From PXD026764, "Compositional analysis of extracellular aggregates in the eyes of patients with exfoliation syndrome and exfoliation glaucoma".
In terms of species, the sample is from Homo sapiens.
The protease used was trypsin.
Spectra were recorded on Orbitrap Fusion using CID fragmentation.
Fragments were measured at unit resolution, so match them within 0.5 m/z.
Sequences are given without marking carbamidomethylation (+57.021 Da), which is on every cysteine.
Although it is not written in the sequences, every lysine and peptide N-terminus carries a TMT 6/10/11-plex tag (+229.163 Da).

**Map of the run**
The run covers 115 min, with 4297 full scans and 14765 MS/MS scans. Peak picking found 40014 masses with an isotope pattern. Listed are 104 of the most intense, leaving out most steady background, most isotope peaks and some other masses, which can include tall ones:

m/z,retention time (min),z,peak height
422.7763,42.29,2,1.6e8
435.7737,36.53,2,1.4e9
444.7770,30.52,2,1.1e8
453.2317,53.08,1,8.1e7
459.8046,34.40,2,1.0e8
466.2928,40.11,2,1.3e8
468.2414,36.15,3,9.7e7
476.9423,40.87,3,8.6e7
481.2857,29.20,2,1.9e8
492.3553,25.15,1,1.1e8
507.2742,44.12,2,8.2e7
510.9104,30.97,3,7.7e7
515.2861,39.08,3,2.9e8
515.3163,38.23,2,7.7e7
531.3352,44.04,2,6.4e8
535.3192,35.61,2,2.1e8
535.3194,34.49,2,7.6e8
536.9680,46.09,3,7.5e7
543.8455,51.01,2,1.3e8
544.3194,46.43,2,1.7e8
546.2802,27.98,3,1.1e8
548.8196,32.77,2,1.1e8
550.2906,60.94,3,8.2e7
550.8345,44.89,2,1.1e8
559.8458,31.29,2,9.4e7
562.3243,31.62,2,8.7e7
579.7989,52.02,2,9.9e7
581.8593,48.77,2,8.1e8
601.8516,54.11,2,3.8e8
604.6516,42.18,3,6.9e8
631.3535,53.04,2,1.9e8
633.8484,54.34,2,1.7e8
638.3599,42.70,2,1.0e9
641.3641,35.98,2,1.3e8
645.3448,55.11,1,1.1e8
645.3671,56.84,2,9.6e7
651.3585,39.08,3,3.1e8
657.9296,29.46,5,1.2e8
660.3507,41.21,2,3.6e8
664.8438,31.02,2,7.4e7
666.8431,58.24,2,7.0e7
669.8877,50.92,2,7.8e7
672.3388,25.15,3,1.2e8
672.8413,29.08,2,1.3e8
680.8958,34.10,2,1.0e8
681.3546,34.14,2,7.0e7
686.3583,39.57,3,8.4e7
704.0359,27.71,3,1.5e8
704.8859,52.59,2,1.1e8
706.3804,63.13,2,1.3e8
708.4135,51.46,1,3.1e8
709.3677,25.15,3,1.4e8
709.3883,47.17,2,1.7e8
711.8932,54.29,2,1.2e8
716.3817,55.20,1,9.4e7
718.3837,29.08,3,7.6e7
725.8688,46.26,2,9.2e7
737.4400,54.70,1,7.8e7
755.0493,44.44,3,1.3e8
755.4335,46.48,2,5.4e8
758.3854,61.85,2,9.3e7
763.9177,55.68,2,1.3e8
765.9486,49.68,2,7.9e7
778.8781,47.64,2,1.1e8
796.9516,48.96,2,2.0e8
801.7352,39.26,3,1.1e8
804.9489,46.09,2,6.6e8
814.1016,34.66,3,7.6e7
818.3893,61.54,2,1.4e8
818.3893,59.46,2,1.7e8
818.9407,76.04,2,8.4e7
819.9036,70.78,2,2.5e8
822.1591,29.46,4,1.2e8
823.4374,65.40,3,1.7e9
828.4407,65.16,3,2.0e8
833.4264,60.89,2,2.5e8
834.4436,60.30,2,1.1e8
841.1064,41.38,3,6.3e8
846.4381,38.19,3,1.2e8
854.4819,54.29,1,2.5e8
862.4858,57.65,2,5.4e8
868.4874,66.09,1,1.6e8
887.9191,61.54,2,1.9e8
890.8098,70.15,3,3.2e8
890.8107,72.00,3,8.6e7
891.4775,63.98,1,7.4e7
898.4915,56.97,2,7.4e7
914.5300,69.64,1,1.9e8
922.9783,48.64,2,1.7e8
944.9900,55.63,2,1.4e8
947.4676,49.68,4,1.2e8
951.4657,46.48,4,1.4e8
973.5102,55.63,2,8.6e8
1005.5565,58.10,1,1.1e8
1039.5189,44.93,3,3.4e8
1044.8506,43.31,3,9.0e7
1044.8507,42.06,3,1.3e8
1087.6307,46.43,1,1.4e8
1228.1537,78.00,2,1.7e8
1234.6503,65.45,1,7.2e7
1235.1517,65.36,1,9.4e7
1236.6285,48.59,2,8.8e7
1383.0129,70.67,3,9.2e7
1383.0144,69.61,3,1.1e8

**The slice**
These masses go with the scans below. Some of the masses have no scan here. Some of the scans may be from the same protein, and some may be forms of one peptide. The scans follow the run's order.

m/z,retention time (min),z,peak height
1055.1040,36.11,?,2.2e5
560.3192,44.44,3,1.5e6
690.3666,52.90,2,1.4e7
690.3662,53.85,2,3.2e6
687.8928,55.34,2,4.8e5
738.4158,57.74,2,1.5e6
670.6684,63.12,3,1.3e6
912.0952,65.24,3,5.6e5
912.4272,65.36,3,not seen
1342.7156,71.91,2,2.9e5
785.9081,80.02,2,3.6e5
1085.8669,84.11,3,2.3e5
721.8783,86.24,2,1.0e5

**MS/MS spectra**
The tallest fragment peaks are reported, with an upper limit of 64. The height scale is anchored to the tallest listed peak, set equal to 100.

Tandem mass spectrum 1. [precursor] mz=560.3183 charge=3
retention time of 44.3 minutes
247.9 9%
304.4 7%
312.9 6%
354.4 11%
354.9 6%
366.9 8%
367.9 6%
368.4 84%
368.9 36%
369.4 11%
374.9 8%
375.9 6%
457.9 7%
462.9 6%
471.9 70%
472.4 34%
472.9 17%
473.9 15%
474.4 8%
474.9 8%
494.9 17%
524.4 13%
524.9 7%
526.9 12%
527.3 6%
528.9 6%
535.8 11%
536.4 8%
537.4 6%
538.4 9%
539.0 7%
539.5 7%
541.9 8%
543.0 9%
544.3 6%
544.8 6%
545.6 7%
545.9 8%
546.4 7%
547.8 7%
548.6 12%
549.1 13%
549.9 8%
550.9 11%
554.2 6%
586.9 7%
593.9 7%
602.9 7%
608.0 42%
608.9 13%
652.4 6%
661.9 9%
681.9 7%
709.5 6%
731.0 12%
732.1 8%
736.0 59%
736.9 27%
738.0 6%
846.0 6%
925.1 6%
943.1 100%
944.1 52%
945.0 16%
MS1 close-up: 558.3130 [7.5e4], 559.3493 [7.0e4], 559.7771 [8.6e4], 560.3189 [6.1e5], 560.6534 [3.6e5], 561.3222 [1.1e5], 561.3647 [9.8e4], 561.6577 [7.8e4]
Potential peptides:
1. HQLQPDGSLVISR (confidence 95%)
Protein: Papilin (PAPLN, O95428)
Fragment annotation:
247.9 9% b2++
304.4 7% b3++
312.9 6% none
354.4 11% none
354.9 6% none
366.9 8% b1
367.9 6% none
368.4 84% b4++
368.9 36% none
369.4 11% none
374.9 8% y3
375.9 6% none
457.9 7% none
462.9 6% none
471.9 70% y9++
472.4 34% none
472.9 17% none
473.9 15% none
474.4 8% b6++
474.9 8% none
494.9 17% b2
524.4 13% none
524.9 7% none
526.9 12% none
527.3 6% none
528.9 6% none
535.8 11% y10++
536.4 8% none
537.4 6% none
538.4 9% none
539.0 7% none
539.5 7% none
541.9 8% none
543.0 9% none
544.3 6% none
544.8 6% none
545.6 7% none
545.9 8% none
546.4 7% b8++
547.8 7% none
548.6 12% none
549.1 13% none
549.9 8% none
550.9 11% none
554.2 6% none
586.9 7% y5
593.9 7% none
602.9 7% b9++
608.0 42% b3
608.9 13% b3 M+1
652.4 6% b10++
661.9 9% none
681.9 7% none
709.5 6% none
731.0 12% y7
732.1 8% none
736.0 59% b4
736.9 27% b4 M+1
738.0 6% none
846.0 6% y8
925.1 6% none
943.1 100% y9
944.1 52% y9 M+1
945.0 16% none

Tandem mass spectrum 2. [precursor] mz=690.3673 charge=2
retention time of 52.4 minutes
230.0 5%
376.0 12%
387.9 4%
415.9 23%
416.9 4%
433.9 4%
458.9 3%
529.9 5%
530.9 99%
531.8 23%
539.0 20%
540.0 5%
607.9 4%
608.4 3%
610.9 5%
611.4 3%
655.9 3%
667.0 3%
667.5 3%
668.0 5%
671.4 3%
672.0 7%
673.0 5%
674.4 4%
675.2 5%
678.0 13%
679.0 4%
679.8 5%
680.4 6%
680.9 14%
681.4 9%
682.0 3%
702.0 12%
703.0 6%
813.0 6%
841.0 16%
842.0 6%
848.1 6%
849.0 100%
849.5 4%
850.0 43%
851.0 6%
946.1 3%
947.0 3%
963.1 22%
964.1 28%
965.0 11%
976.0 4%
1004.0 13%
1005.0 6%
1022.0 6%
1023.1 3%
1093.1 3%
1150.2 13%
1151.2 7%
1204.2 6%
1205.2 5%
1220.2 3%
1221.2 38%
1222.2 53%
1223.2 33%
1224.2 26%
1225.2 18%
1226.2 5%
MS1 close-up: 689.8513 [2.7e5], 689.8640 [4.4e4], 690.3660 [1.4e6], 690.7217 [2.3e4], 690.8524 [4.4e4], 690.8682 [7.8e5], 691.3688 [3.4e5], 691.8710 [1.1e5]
Potential peptides:
1. GEN(+0.98)FYYK (confidence 95%)
Protein: Papilin (PAPLN, O95428)
Fragment annotation:
230.0 5% none
376.0 12% y1
387.9 4% a2
415.9 23% b2
416.9 4% b2 M+1
433.9 4% none
458.9 3% none
529.9 5% none
530.9 99% b3
531.8 23% b3 M+1
539.0 20% y2
540.0 5% y2 M+1
607.9 4% none
608.4 3% none
610.9 5% none
611.4 3% none
655.9 3% none
667.0 3% none
667.5 3% none
668.0 5% none
671.4 3% none
672.0 7% none
673.0 5% none
674.4 4% none
675.2 5% none
678.0 13% b4
679.0 4% b4 M+1
679.8 5% none
680.4 6% none
680.9 14% precursor-H2O++
681.4 9% none
682.0 3% none
702.0 12% y3
703.0 6% y3 M+1
813.0 6% none
841.0 16% b5
842.0 6% b5 M+1
848.1 6% none
849.0 100% y4
849.5 4% none
850.0 43% none
851.0 6% none
946.1 3% none
947.0 3% none
963.1 22% none
964.1 28% y5
965.0 11% y5 M+1
976.0 4% none
1004.0 13% b6
1005.0 6% b6 M+1
1022.0 6% none
1023.1 3% none
1093.1 3% y6
1150.2 13% none
1151.2 7% none
1204.2 6% none
1205.2 5% none
1220.2 3% none
1221.2 38% none
1222.2 53% none
1223.2 33% none
1224.2 26% none
1225.2 18% none
1226.2 5% none

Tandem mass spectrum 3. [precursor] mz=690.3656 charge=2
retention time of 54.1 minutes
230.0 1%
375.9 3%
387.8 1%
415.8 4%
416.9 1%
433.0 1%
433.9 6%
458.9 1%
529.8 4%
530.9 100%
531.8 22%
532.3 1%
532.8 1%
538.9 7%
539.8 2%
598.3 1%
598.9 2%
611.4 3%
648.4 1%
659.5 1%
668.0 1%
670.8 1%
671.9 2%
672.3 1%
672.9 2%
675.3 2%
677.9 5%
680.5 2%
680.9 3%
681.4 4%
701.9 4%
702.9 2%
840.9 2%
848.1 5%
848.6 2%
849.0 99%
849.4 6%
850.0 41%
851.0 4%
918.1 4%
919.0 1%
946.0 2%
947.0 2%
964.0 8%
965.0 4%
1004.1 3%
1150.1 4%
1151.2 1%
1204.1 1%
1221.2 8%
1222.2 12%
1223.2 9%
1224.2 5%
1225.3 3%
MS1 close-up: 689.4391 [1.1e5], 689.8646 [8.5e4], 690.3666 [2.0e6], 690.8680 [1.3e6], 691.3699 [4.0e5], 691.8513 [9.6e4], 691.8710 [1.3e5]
The same precursor as scan 2, but 2 min later. Recurring here: scan 2's b4, b5, b6, y1, y2, y3, y4 and y5.
Potential peptides:
1. GEN(+0.98)FYYK (confidence 90%)
Protein: Papilin (PAPLN, O95428)
Fragment annotation:
230.0 1% none
375.9 3% y1
387.8 1% none
415.8 4% b2
416.9 1% b2 M+1
433.0 1% none
433.9 6% none
458.9 1% none
529.8 4% none
530.9 100% b3
531.8 22% b3 M+1
532.3 1% none
532.8 1% none
538.9 7% y2
539.8 2% y2 M+1
598.3 1% none
598.9 2% none
611.4 3% none
648.4 1% none
659.5 1% none
668.0 1% none
670.8 1% none
671.9 2% none
672.3 1% none
672.9 2% none
675.3 2% none
677.9 5% b4
680.5 2% none
680.9 3% none
681.4 4% none
701.9 4% y3
702.9 2% y3 M+1
840.9 2% b5
848.1 5% none
848.6 2% none
849.0 99% y4
849.4 6% none
850.0 41% none
851.0 4% none
918.1 4% none
919.0 1% none
946.0 2% none
947.0 2% none
964.0 8% y5
965.0 4% y5 M+1
1004.1 3% b6
1150.1 4% none
1151.2 1% none
1204.1 1% none
1221.2 8% none
1222.2 12% none
1223.2 9% none
1224.2 5% none
1225.3 3% none

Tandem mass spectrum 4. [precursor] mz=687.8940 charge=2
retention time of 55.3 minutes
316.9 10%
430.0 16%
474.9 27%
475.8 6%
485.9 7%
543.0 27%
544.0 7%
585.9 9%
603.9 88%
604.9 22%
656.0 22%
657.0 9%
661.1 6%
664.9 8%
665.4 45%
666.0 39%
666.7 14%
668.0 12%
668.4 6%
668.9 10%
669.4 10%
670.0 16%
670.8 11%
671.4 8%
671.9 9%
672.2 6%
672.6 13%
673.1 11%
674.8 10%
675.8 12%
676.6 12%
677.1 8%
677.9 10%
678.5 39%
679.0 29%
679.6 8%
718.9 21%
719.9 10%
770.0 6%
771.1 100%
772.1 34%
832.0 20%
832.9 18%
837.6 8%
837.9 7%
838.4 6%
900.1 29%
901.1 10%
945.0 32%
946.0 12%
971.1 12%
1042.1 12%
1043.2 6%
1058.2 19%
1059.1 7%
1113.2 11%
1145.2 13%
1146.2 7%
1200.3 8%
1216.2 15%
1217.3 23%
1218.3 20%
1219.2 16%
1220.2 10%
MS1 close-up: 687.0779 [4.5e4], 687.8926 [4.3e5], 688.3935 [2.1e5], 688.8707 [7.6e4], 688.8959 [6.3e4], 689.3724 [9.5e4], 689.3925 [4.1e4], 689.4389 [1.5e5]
Potential peptides:
1. SILIDEAAASR (confidence 99%)
Protein: Papilin (PAPLN, O95428)
Fragment annotation:
316.9 10% b1
430.0 16% b2
474.9 27% y5
475.8 6% y5 M+1
485.9 7% none
543.0 27% b3
544.0 7% b3 M+1
585.9 9% y6-H2O
603.9 88% y6
604.9 22% y6 M+1
656.0 22% b4
657.0 9% b4 M+1
661.1 6% none
664.9 8% none
665.4 45% none
666.0 39% none
666.7 14% none
668.0 12% none
668.4 6% none
668.9 10% none
669.4 10% none
670.0 16% none
670.8 11% none
671.4 8% none
671.9 9% none
672.2 6% none
672.6 13% none
673.1 11% none
674.8 10% none
675.8 12% none
676.6 12% none
677.1 8% none
677.9 10% none
678.5 39% precursor-H2O++
679.0 29% none
679.6 8% none
718.9 21% y7
719.9 10% y7 M+1
770.0 6% none
771.1 100% b5
772.1 34% b5 M+1
832.0 20% y8
832.9 18% none
837.6 8% none
837.9 7% none
838.4 6% none
900.1 29% b6
901.1 10% b6 M+1
945.0 32% y9
946.0 12% y9 M+1
971.1 12% b7
1042.1 12% b8
1043.2 6% b8 M+1
1058.2 19% y10
1059.1 7% y10 M+1
1113.2 11% b9
1145.2 13% none
1146.2 7% none
1200.3 8% b10
1216.2 15% none
1217.3 23% none
1218.3 20% none
1219.2 16% none
1220.2 10% none

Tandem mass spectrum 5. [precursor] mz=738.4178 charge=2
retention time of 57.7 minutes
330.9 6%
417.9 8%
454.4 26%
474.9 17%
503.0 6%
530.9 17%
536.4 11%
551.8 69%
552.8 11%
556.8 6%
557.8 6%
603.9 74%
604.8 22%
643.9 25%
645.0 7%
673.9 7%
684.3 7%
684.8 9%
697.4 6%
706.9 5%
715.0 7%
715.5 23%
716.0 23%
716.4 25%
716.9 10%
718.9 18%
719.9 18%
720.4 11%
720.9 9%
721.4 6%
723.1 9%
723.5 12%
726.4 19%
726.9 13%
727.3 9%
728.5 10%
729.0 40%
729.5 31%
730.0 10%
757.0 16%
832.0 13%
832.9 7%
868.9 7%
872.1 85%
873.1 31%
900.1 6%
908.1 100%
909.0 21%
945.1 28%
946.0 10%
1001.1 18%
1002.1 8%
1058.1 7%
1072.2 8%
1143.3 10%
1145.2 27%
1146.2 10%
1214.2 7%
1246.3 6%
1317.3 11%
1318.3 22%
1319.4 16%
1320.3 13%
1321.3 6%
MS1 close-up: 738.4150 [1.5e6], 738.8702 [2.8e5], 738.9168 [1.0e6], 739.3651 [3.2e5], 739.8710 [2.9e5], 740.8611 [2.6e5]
Against scan 4, the neutral mass is about 101.05 Da heavier. The peaks in common include that scan's y5, y6, y7, y8, y9 and y10. Shifted by that mass: that scan's b1 to 417.9 (b2 here), b2 to 530.9 (b3 here), b3 to 643.9 (b4 here), b4 to 757.0 (b5 here), b5 to 872.1 (b6 here).
Potential peptides:
1. TSILIDEAAASR (confidence 99%)
Protein: Papilin (PAPLN, O95428)
Fragment annotation:
330.9 6% b1
417.9 8% b2
454.4 26% none
474.9 17% y5
503.0 6% a3
530.9 17% b3
536.4 11% none
551.8 69% none
552.8 11% none
556.8 6% none
557.8 6% none
603.9 74% y6
604.8 22% y6 M+1
643.9 25% b4
645.0 7% b4 M+1
673.9 7% none
684.3 7% none
684.8 9% none
697.4 6% none
706.9 5% none
715.0 7% none
715.5 23% none
716.0 23% none
716.4 25% none
716.9 10% none
718.9 18% y7
719.9 18% none
720.4 11% none
720.9 9% none
721.4 6% none
723.1 9% none
723.5 12% none
726.4 19% none
726.9 13% none
727.3 9% none
728.5 10% none
729.0 40% precursor-H2O++
729.5 31% none
730.0 10% none
757.0 16% b5
832.0 13% y8
832.9 7% y8 M+1
868.9 7% none
872.1 85% b6
873.1 31% b6 M+1
900.1 6% none
908.1 100% none
909.0 21% none
945.1 28% y9
946.0 10% y9 M+1
1001.1 18% b7
1002.1 8% b7 M+1
1058.1 7% y10
1072.2 8% b8
1143.3 10% b9
1145.2 27% y11
1146.2 10% y11 M+1
1214.2 7% b10
1246.3 6% none
1317.3 11% none
1318.3 22% none
1319.4 16% none
1320.3 13% none
1321.3 6% none

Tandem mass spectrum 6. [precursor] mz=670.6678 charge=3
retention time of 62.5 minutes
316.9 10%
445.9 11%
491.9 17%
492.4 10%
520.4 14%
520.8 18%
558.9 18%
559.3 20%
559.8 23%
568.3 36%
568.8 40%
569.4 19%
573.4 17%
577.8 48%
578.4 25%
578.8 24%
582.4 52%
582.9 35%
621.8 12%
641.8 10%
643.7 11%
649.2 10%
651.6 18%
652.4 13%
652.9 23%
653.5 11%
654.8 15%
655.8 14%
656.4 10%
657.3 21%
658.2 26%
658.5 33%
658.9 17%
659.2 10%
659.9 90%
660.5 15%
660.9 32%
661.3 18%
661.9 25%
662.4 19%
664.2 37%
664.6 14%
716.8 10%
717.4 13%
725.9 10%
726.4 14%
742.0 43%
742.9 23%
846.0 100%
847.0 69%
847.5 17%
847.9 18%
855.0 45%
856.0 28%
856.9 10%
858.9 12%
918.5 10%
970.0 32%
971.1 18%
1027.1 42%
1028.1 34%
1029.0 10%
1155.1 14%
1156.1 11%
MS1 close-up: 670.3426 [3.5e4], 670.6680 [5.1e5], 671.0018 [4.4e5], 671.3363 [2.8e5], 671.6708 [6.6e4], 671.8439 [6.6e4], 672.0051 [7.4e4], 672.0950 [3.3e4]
Potential peptides:
1. GEYYLN(+0.98)GHWTIEAAR (confidence 98%)
Protein: Papilin (PAPLN, O95428)
Fragment annotation:
316.9 10% y3
445.9 11% y4
491.9 17% y8++
492.4 10% none
520.4 14% none
520.8 18% y9++
558.9 18% y5
559.3 20% none
559.8 23% none
568.3 36% none
568.8 40% none
569.4 19% none
573.4 17% none
577.8 48% y10++
578.4 25% none
578.8 24% none
582.4 52% b8++
582.9 35% none
621.8 12% none
641.8 10% none
643.7 11% none
649.2 10% none
651.6 18% none
652.4 13% none
652.9 23% none
653.5 11% none
654.8 15% none
655.8 14% none
656.4 10% none
657.3 21% none
658.2 26% none
658.5 33% none
658.9 17% none
659.2 10% none
659.9 90% y6
660.5 15% none
660.9 32% none
661.3 18% none
661.9 25% none
662.4 19% none
664.2 37% precursor-H2O+++
664.6 14% none
716.8 10% none
717.4 13% none
725.9 10% none
726.4 14% b10++
742.0 43% b4
742.9 23% b4 M+1
846.0 100% y7
847.0 69% none
847.5 17% none
847.9 18% none
855.0 45% b5
856.0 28% b5 M+1
856.9 10% none
858.9 12% none
918.5 10% none
970.0 32% b6
971.1 18% b6 M+1
1027.1 42% b7
1028.1 34% b7 M+1
1029.0 10% none
1155.1 14% y10
1156.1 11% y10 M+1

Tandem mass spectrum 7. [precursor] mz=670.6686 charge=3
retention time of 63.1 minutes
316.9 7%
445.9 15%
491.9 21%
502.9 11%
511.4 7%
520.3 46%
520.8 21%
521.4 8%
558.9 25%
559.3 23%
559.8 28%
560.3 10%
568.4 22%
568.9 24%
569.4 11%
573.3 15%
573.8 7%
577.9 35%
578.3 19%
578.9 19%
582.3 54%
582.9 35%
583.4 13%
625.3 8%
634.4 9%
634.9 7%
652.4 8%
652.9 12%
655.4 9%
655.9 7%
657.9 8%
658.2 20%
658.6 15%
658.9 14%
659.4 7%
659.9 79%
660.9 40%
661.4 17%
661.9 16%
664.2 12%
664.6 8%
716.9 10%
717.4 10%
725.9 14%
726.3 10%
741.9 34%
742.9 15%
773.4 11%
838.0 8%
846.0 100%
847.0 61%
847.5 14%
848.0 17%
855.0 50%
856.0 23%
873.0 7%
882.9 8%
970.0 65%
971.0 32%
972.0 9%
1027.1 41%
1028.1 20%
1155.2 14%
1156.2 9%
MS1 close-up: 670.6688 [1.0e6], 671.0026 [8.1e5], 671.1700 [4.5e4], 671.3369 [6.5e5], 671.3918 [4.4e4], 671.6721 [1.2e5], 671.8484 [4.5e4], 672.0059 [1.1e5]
The same precursor as scan 6. Shared peaks include that scan's y3, y4, y5, y6, y7, y8++, y10 and y10++.
Potential peptides:
1. GEYYLN(+0.98)GHWTIEAAR (confidence 98%)
Protein: Papilin (PAPLN, O95428)
Fragment annotation:
316.9 7% y3
445.9 15% y4
491.9 21% y8++
502.9 11% none
511.4 7% y9-H2O++
520.3 46% y9++
520.8 21% none
521.4 8% none
558.9 25% y5
559.3 23% none
559.8 28% none
560.3 10% none
568.4 22% none
568.9 24% none
569.4 11% none
573.3 15% b8-H2O++
573.8 7% none
577.9 35% y10++
578.3 19% none
578.9 19% none
582.3 54% b8++
582.9 35% none
583.4 13% none
625.3 8% none
634.4 9% y11++
634.9 7% none
652.4 8% none
652.9 12% none
655.4 9% none
655.9 7% none
657.9 8% none
658.2 20% none
658.6 15% none
658.9 14% none
659.4 7% none
659.9 79% y6
660.9 40% y6 M+1
661.4 17% none
661.9 16% none
664.2 12% none
664.6 8% none
716.9 10% b10-H2O++
717.4 10% none
725.9 14% b10++
726.3 10% none
741.9 34% b4
742.9 15% b4 M+1
773.4 11% none
838.0 8% none
846.0 100% y7
847.0 61% none
847.5 14% b12++
848.0 17% none
855.0 50% b5
856.0 23% b5 M+1
873.0 7% none
882.9 8% b13++
970.0 65% b6
971.0 32% b6 M+1
972.0 9% none
1027.1 41% b7
1028.1 20% b7 M+1
1155.2 14% y10
1156.2 9% y10 M+1

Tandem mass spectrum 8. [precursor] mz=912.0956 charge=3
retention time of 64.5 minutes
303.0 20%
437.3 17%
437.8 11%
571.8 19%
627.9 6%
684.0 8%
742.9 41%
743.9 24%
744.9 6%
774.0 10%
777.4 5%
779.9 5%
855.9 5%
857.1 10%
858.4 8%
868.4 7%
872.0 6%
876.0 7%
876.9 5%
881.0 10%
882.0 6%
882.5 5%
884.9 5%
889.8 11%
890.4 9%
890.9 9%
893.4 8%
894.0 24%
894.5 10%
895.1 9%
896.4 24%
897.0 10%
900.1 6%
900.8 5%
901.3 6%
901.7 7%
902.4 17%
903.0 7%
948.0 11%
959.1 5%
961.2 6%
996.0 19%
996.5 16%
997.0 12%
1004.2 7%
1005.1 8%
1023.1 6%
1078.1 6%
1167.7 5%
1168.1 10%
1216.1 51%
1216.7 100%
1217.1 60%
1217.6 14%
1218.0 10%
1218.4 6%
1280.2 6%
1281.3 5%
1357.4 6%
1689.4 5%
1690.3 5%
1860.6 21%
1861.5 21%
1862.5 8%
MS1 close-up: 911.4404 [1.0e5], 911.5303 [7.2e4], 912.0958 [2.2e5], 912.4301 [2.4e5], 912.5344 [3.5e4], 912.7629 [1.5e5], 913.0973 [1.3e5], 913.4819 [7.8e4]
Potential peptides:
1. VAVEDGGFYTCVAFN(+0.98)GQDRDQR (confidence 50%)
2. VAVEDGGFYTCVAFNGQ(+0.98)DRDQR (confidence 10%)
The fragments leave the site open.
Protein: Papilin (PAPLN, O95428), if the peptide is right
Fragment annotation, assuming the first:
303.0 20% y2
437.3 17% y7++
437.8 11% none
571.8 19% none
627.9 6% b4
684.0 8% none
742.9 41% b5
743.9 24% b5 M+1
744.9 6% none
774.0 10% none
777.4 5% none
779.9 5% none
855.9 5% none
857.1 10% none
858.4 8% none
868.4 7% none
872.0 6% none
876.0 7% none
876.9 5% none
881.0 10% none
882.0 6% none
882.5 5% none
884.9 5% none
889.8 11% none
890.4 9% none
890.9 9% none
893.4 8% none
894.0 24% none
894.5 10% none
895.1 9% none
896.4 24% none
897.0 10% none
900.1 6% none
900.8 5% none
901.3 6% none
901.7 7% none
902.4 17% none
903.0 7% none
948.0 11% none
959.1 5% none
961.2 6% none
996.0 19% y17++
996.5 16% none
997.0 12% none
1004.2 7% b8
1005.1 8% none
1023.1 6% b17++
1078.1 6% none
1167.7 5% none
1168.1 10% y20++
1216.1 51% none
1216.7 100% b20++
1217.1 60% none
1217.6 14% none
1218.0 10% none
1218.4 6% none
1280.2 6% b21++
1281.3 5% none
1357.4 6% none
1689.4 5% none
1690.3 5% none
1860.6 21% b15
1861.5 21% b15 M+1
1862.5 8% none

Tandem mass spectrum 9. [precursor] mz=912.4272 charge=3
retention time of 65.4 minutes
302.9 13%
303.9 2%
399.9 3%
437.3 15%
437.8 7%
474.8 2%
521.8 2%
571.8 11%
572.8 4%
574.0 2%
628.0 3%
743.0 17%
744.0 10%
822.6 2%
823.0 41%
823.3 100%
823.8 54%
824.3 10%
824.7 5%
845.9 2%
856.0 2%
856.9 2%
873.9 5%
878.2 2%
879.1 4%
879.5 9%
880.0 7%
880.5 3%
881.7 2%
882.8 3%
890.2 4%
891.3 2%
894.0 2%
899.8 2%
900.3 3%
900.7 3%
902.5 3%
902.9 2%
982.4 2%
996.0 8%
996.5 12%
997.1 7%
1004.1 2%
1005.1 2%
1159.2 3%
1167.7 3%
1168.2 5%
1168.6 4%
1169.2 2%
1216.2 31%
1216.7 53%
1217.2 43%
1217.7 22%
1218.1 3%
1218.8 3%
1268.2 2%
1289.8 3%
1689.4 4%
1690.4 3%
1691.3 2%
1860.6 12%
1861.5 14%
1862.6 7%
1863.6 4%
Potential peptides: not identified

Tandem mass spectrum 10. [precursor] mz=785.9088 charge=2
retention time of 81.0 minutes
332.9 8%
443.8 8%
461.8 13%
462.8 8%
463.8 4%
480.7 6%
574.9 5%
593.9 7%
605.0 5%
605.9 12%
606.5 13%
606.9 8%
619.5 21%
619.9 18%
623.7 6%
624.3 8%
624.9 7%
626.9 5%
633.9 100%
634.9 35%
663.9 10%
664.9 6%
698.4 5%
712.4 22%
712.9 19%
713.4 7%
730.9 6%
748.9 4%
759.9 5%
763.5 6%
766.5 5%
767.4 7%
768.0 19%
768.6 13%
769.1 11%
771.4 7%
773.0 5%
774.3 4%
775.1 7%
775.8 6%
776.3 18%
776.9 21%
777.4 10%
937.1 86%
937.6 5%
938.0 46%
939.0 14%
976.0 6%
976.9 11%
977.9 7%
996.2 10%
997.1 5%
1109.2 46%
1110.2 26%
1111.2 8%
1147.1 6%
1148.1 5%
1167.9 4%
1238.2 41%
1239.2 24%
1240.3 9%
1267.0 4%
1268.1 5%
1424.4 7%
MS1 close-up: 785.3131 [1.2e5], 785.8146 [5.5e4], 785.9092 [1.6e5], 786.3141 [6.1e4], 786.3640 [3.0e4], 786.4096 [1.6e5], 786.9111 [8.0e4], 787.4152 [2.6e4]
Potential peptides:
1. AEGFPPPAIEWQ (confidence 95%)
Protein: Papilin (PAPLN, O95428)
Fragment annotation:
332.9 8% y2
443.8 8% y3-H2O
461.8 13% y3
462.8 8% none
463.8 4% none
480.7 6% none
574.9 5% y4
593.9 7% none
605.0 5% none
605.9 12% a4
606.5 13% none
606.9 8% none
619.5 21% none
619.9 18% none
623.7 6% none
624.3 8% none
624.9 7% none
626.9 5% none
633.9 100% b4
634.9 35% b4 M+1
663.9 10% none
664.9 6% none
698.4 5% none
712.4 22% none
712.9 19% b5-H2O
713.4 7% none
730.9 6% b5
748.9 4% none
759.9 5% none
763.5 6% none
766.5 5% none
767.4 7% none
768.0 19% none
768.6 13% none
769.1 11% none
771.4 7% none
773.0 5% none
774.3 4% none
775.1 7% none
775.8 6% none
776.3 18% none
776.9 21% precursor-H2O++
777.4 10% none
937.1 86% y8
937.6 5% none
938.0 46% none
939.0 14% none
976.0 6% none
976.9 11% none
977.9 7% none
996.2 10% b8
997.1 5% b8 M+1
1109.2 46% b9
1110.2 26% b9 M+1
1111.2 8% none
1147.1 6% none
1148.1 5% none
1167.9 4% none
1238.2 41% b10
1239.2 24% b10 M+1
1240.3 9% none
1267.0 4% none
1268.1 5% none
1424.4 7% b11

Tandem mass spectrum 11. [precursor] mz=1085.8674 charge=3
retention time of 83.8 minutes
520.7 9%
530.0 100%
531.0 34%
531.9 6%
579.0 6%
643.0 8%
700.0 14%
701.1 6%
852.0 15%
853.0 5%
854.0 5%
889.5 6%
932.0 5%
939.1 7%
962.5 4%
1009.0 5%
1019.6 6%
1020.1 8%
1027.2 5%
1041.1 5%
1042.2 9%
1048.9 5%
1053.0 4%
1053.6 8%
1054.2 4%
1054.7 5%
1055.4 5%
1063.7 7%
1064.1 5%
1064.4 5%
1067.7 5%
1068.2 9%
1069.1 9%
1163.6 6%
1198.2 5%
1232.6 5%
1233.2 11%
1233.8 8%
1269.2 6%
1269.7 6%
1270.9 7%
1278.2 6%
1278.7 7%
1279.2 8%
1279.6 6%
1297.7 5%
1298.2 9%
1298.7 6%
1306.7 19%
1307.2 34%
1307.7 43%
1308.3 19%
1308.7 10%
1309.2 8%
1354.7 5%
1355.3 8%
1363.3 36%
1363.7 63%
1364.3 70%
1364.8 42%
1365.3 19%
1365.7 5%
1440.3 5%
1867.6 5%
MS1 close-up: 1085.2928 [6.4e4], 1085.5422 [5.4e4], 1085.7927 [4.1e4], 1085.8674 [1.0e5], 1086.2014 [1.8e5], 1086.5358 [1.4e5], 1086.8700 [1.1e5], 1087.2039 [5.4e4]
Potential peptides:
1. SVYCISSDGAGIQEAVEEAECAGLPGK (confidence 90%)
Protein: Papilin (PAPLN, O95428)
Fragment annotation:
520.7 9% none
530.0 100% y3
531.0 34% y3 M+1
531.9 6% none
579.0 6% b3
643.0 8% y4
700.0 14% y5
701.1 6% y5 M+1
852.0 15% b5
853.0 5% b5 M+1
854.0 5% none
889.5 6% none
932.0 5% none
939.1 7% b6
962.5 4% none
1009.0 5% none
1019.6 6% none
1020.1 8% none
1027.2 5% none
1041.1 5% none
1042.2 9% y8-H2O
1048.9 5% none
1053.0 4% none
1053.6 8% b18-H2O++
1054.2 4% none
1054.7 5% none
1055.4 5% none
1063.7 7% none
1064.1 5% none
1064.4 5% none
1067.7 5% none
1068.2 9% none
1069.1 9% none
1163.6 6% none
1198.2 5% b9
1232.6 5% none
1233.2 11% none
1233.8 8% b21-H2O++
1269.2 6% b10
1269.7 6% none
1270.9 7% none
1278.2 6% b22++
1278.7 7% none
1279.2 8% none
1279.6 6% none
1297.7 5% none
1298.2 9% none
1298.7 6% none
1306.7 19% none
1307.2 34% b23++
1307.7 43% none
1308.3 19% none
1308.7 10% none
1309.2 8% none
1354.7 5% none
1355.3 8% none
1363.3 36% none
1363.7 63% b24++
1364.3 70% none
1364.8 42% none
1365.3 19% none
1365.7 5% none
1440.3 5% b26++
1867.6 5% none

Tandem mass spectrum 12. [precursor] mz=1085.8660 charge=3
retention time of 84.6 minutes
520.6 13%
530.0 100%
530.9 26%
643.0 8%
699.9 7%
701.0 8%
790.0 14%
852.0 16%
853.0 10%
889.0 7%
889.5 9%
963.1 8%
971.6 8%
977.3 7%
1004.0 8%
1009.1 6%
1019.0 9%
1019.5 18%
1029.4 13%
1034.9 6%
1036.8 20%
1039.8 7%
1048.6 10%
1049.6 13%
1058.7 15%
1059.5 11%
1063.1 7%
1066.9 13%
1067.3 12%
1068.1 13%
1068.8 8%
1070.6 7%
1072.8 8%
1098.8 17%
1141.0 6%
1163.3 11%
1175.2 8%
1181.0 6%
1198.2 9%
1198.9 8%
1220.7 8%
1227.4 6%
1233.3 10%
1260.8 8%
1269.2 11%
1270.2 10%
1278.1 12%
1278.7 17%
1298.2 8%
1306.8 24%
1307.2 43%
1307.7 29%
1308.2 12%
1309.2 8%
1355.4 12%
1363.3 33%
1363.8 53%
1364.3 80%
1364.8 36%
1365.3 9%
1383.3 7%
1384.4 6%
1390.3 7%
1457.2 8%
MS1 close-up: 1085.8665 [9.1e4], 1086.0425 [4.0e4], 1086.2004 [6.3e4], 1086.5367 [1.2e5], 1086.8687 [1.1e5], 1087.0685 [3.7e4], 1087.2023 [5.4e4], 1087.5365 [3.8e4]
Same precursor as scan 11. Recurring here: that scan's b22++, b23++ and b24++.
Potential peptides:
1. SVYCISSDGAGIQEAVEEAECAGLPGK (confidence 80%)
Protein: Papilin (PAPLN, O95428), if the peptide is right
Fragment annotation:
520.6 13% none
530.0 100% none
530.9 26% none
643.0 8% none
699.9 7% none
701.0 8% none
790.0 14% none
852.0 16% none
853.0 10% none
889.0 7% none
889.5 9% none
963.1 8% none
971.6 8% none
977.3 7% none
1004.0 8% none
1009.1 6% none
1019.0 9% none
1019.5 18% none
1029.4 13% y18++
1034.9 6% none
1036.8 20% none
1039.8 7% none
1048.6 10% none
1049.6 13% none
1058.7 15% none
1059.5 11% none
1063.1 7% b18++
1066.9 13% none
1067.3 12% none
1068.1 13% none
1068.8 8% none
1070.6 7% none
1072.8 8% none
1098.8 17% b19++
1141.0 6% none
1163.3 11% b20++
1175.2 8% none
1181.0 6% none
1198.2 9% none
1198.9 8% none
1220.7 8% none
1227.4 6% none
1233.3 10% none
1260.8 8% y10
1269.2 11% none
1270.2 10% none
1278.1 12% none
1278.7 17% b22++
1298.2 8% b23-H2O++
1306.8 24% none
1307.2 43% b23++
1307.7 29% none
1308.2 12% none
1309.2 8% none
1355.4 12% none
1363.3 33% none
1363.8 53% b24++
1364.3 80% none
1364.8 36% none
1365.3 9% none
1383.3 7% none
1384.4 6% none
1390.3 7% none
1457.2 8% none

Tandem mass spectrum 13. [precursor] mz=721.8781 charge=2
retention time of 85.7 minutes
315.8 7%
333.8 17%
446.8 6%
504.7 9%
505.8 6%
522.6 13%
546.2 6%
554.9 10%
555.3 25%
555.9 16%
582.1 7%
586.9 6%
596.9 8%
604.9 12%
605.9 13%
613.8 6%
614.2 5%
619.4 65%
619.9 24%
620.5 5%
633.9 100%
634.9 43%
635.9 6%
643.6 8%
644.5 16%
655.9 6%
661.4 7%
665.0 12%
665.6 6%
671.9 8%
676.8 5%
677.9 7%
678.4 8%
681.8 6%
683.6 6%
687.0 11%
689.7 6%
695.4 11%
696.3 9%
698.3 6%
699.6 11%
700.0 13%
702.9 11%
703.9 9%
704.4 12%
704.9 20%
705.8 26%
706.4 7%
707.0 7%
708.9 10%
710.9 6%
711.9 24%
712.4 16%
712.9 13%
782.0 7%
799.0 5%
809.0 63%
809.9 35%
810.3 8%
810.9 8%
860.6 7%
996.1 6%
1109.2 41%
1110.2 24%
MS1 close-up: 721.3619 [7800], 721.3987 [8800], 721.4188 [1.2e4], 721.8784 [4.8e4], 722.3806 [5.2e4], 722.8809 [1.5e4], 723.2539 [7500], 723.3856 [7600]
Potential peptides:
1. AEGFPPPAIEW (confidence 25%)
Protein: Papilin (PAPLN, O95428), if the peptide is right
Fragment annotation:
315.8 7% y2-H2O
333.8 17% y2
446.8 6% y3
504.7 9% none
505.8 6% none
522.6 13% none
546.2 6% none
554.9 10% none
555.3 25% none
555.9 16% none
582.1 7% none
586.9 6% none
596.9 8% y5-H2O
604.9 12% none
605.9 13% a4
613.8 6% none
614.2 5% none
619.4 65% none
619.9 24% none
620.5 5% none
633.9 100% b4
634.9 43% b4 M+1
635.9 6% none
643.6 8% none
644.5 16% none
655.9 6% none
661.4 7% none
665.0 12% none
665.6 6% none
671.9 8% none
676.8 5% none
677.9 7% none
678.4 8% none
681.8 6% none
683.6 6% none
687.0 11% none
689.7 6% none
695.4 11% none
696.3 9% none
698.3 6% none
699.6 11% none
700.0 13% none
702.9 11% none
703.9 9% none
704.4 12% none
704.9 20% none
705.8 26% none
706.4 7% none
707.0 7% none
708.9 10% none
710.9 6% none
711.9 24% y6
712.4 16% none
712.9 13% none
782.0 7% none
799.0 5% none
809.0 63% y7
809.9 35% y7 M+1
810.3 8% none
810.9 8% none
860.6 7% none
996.1 6% b8
1109.2 41% b9
1110.2 24% b9 M+1

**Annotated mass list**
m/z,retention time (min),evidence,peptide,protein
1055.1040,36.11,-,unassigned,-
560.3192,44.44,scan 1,HQLQPDGSLVISR,PAPLN
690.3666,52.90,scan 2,GEN(+0.98)FYYK,PAPLN
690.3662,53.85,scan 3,GEN(+0.98)FYYK,PAPLN
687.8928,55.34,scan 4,SILIDEAAASR,PAPLN
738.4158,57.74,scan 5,TSILIDEAAASR,PAPLN
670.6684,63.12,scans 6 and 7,GEYYLN(+0.98)GHWTIEAAR,PAPLN
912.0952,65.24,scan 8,VAVEDGGFYTCVAFN(+0.98)GQDRDQR (only a guess),"PAPLN, if the peptide is right"
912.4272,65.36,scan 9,unassigned,-
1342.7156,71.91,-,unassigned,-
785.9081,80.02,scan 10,AEGFPPPAIEWQ,PAPLN
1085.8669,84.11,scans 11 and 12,SVYCISSDGAGIQEAVEEAECAGLPGK,PAPLN
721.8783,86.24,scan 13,AEGFPPPAIEW (only a guess),"PAPLN, if the peptide is right"

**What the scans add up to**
- Scans 1, 2, 3, 4, 5, 6, 7, 10 and 11: 7 peptides of Papilin (PAPLN, O95428). These scans cover residues 124-130, 209-220, 230-244, 386-412, 1067-1078 and 1089-1101 of its 1278 residues. Scans 8, 12 and 13 may belong here too.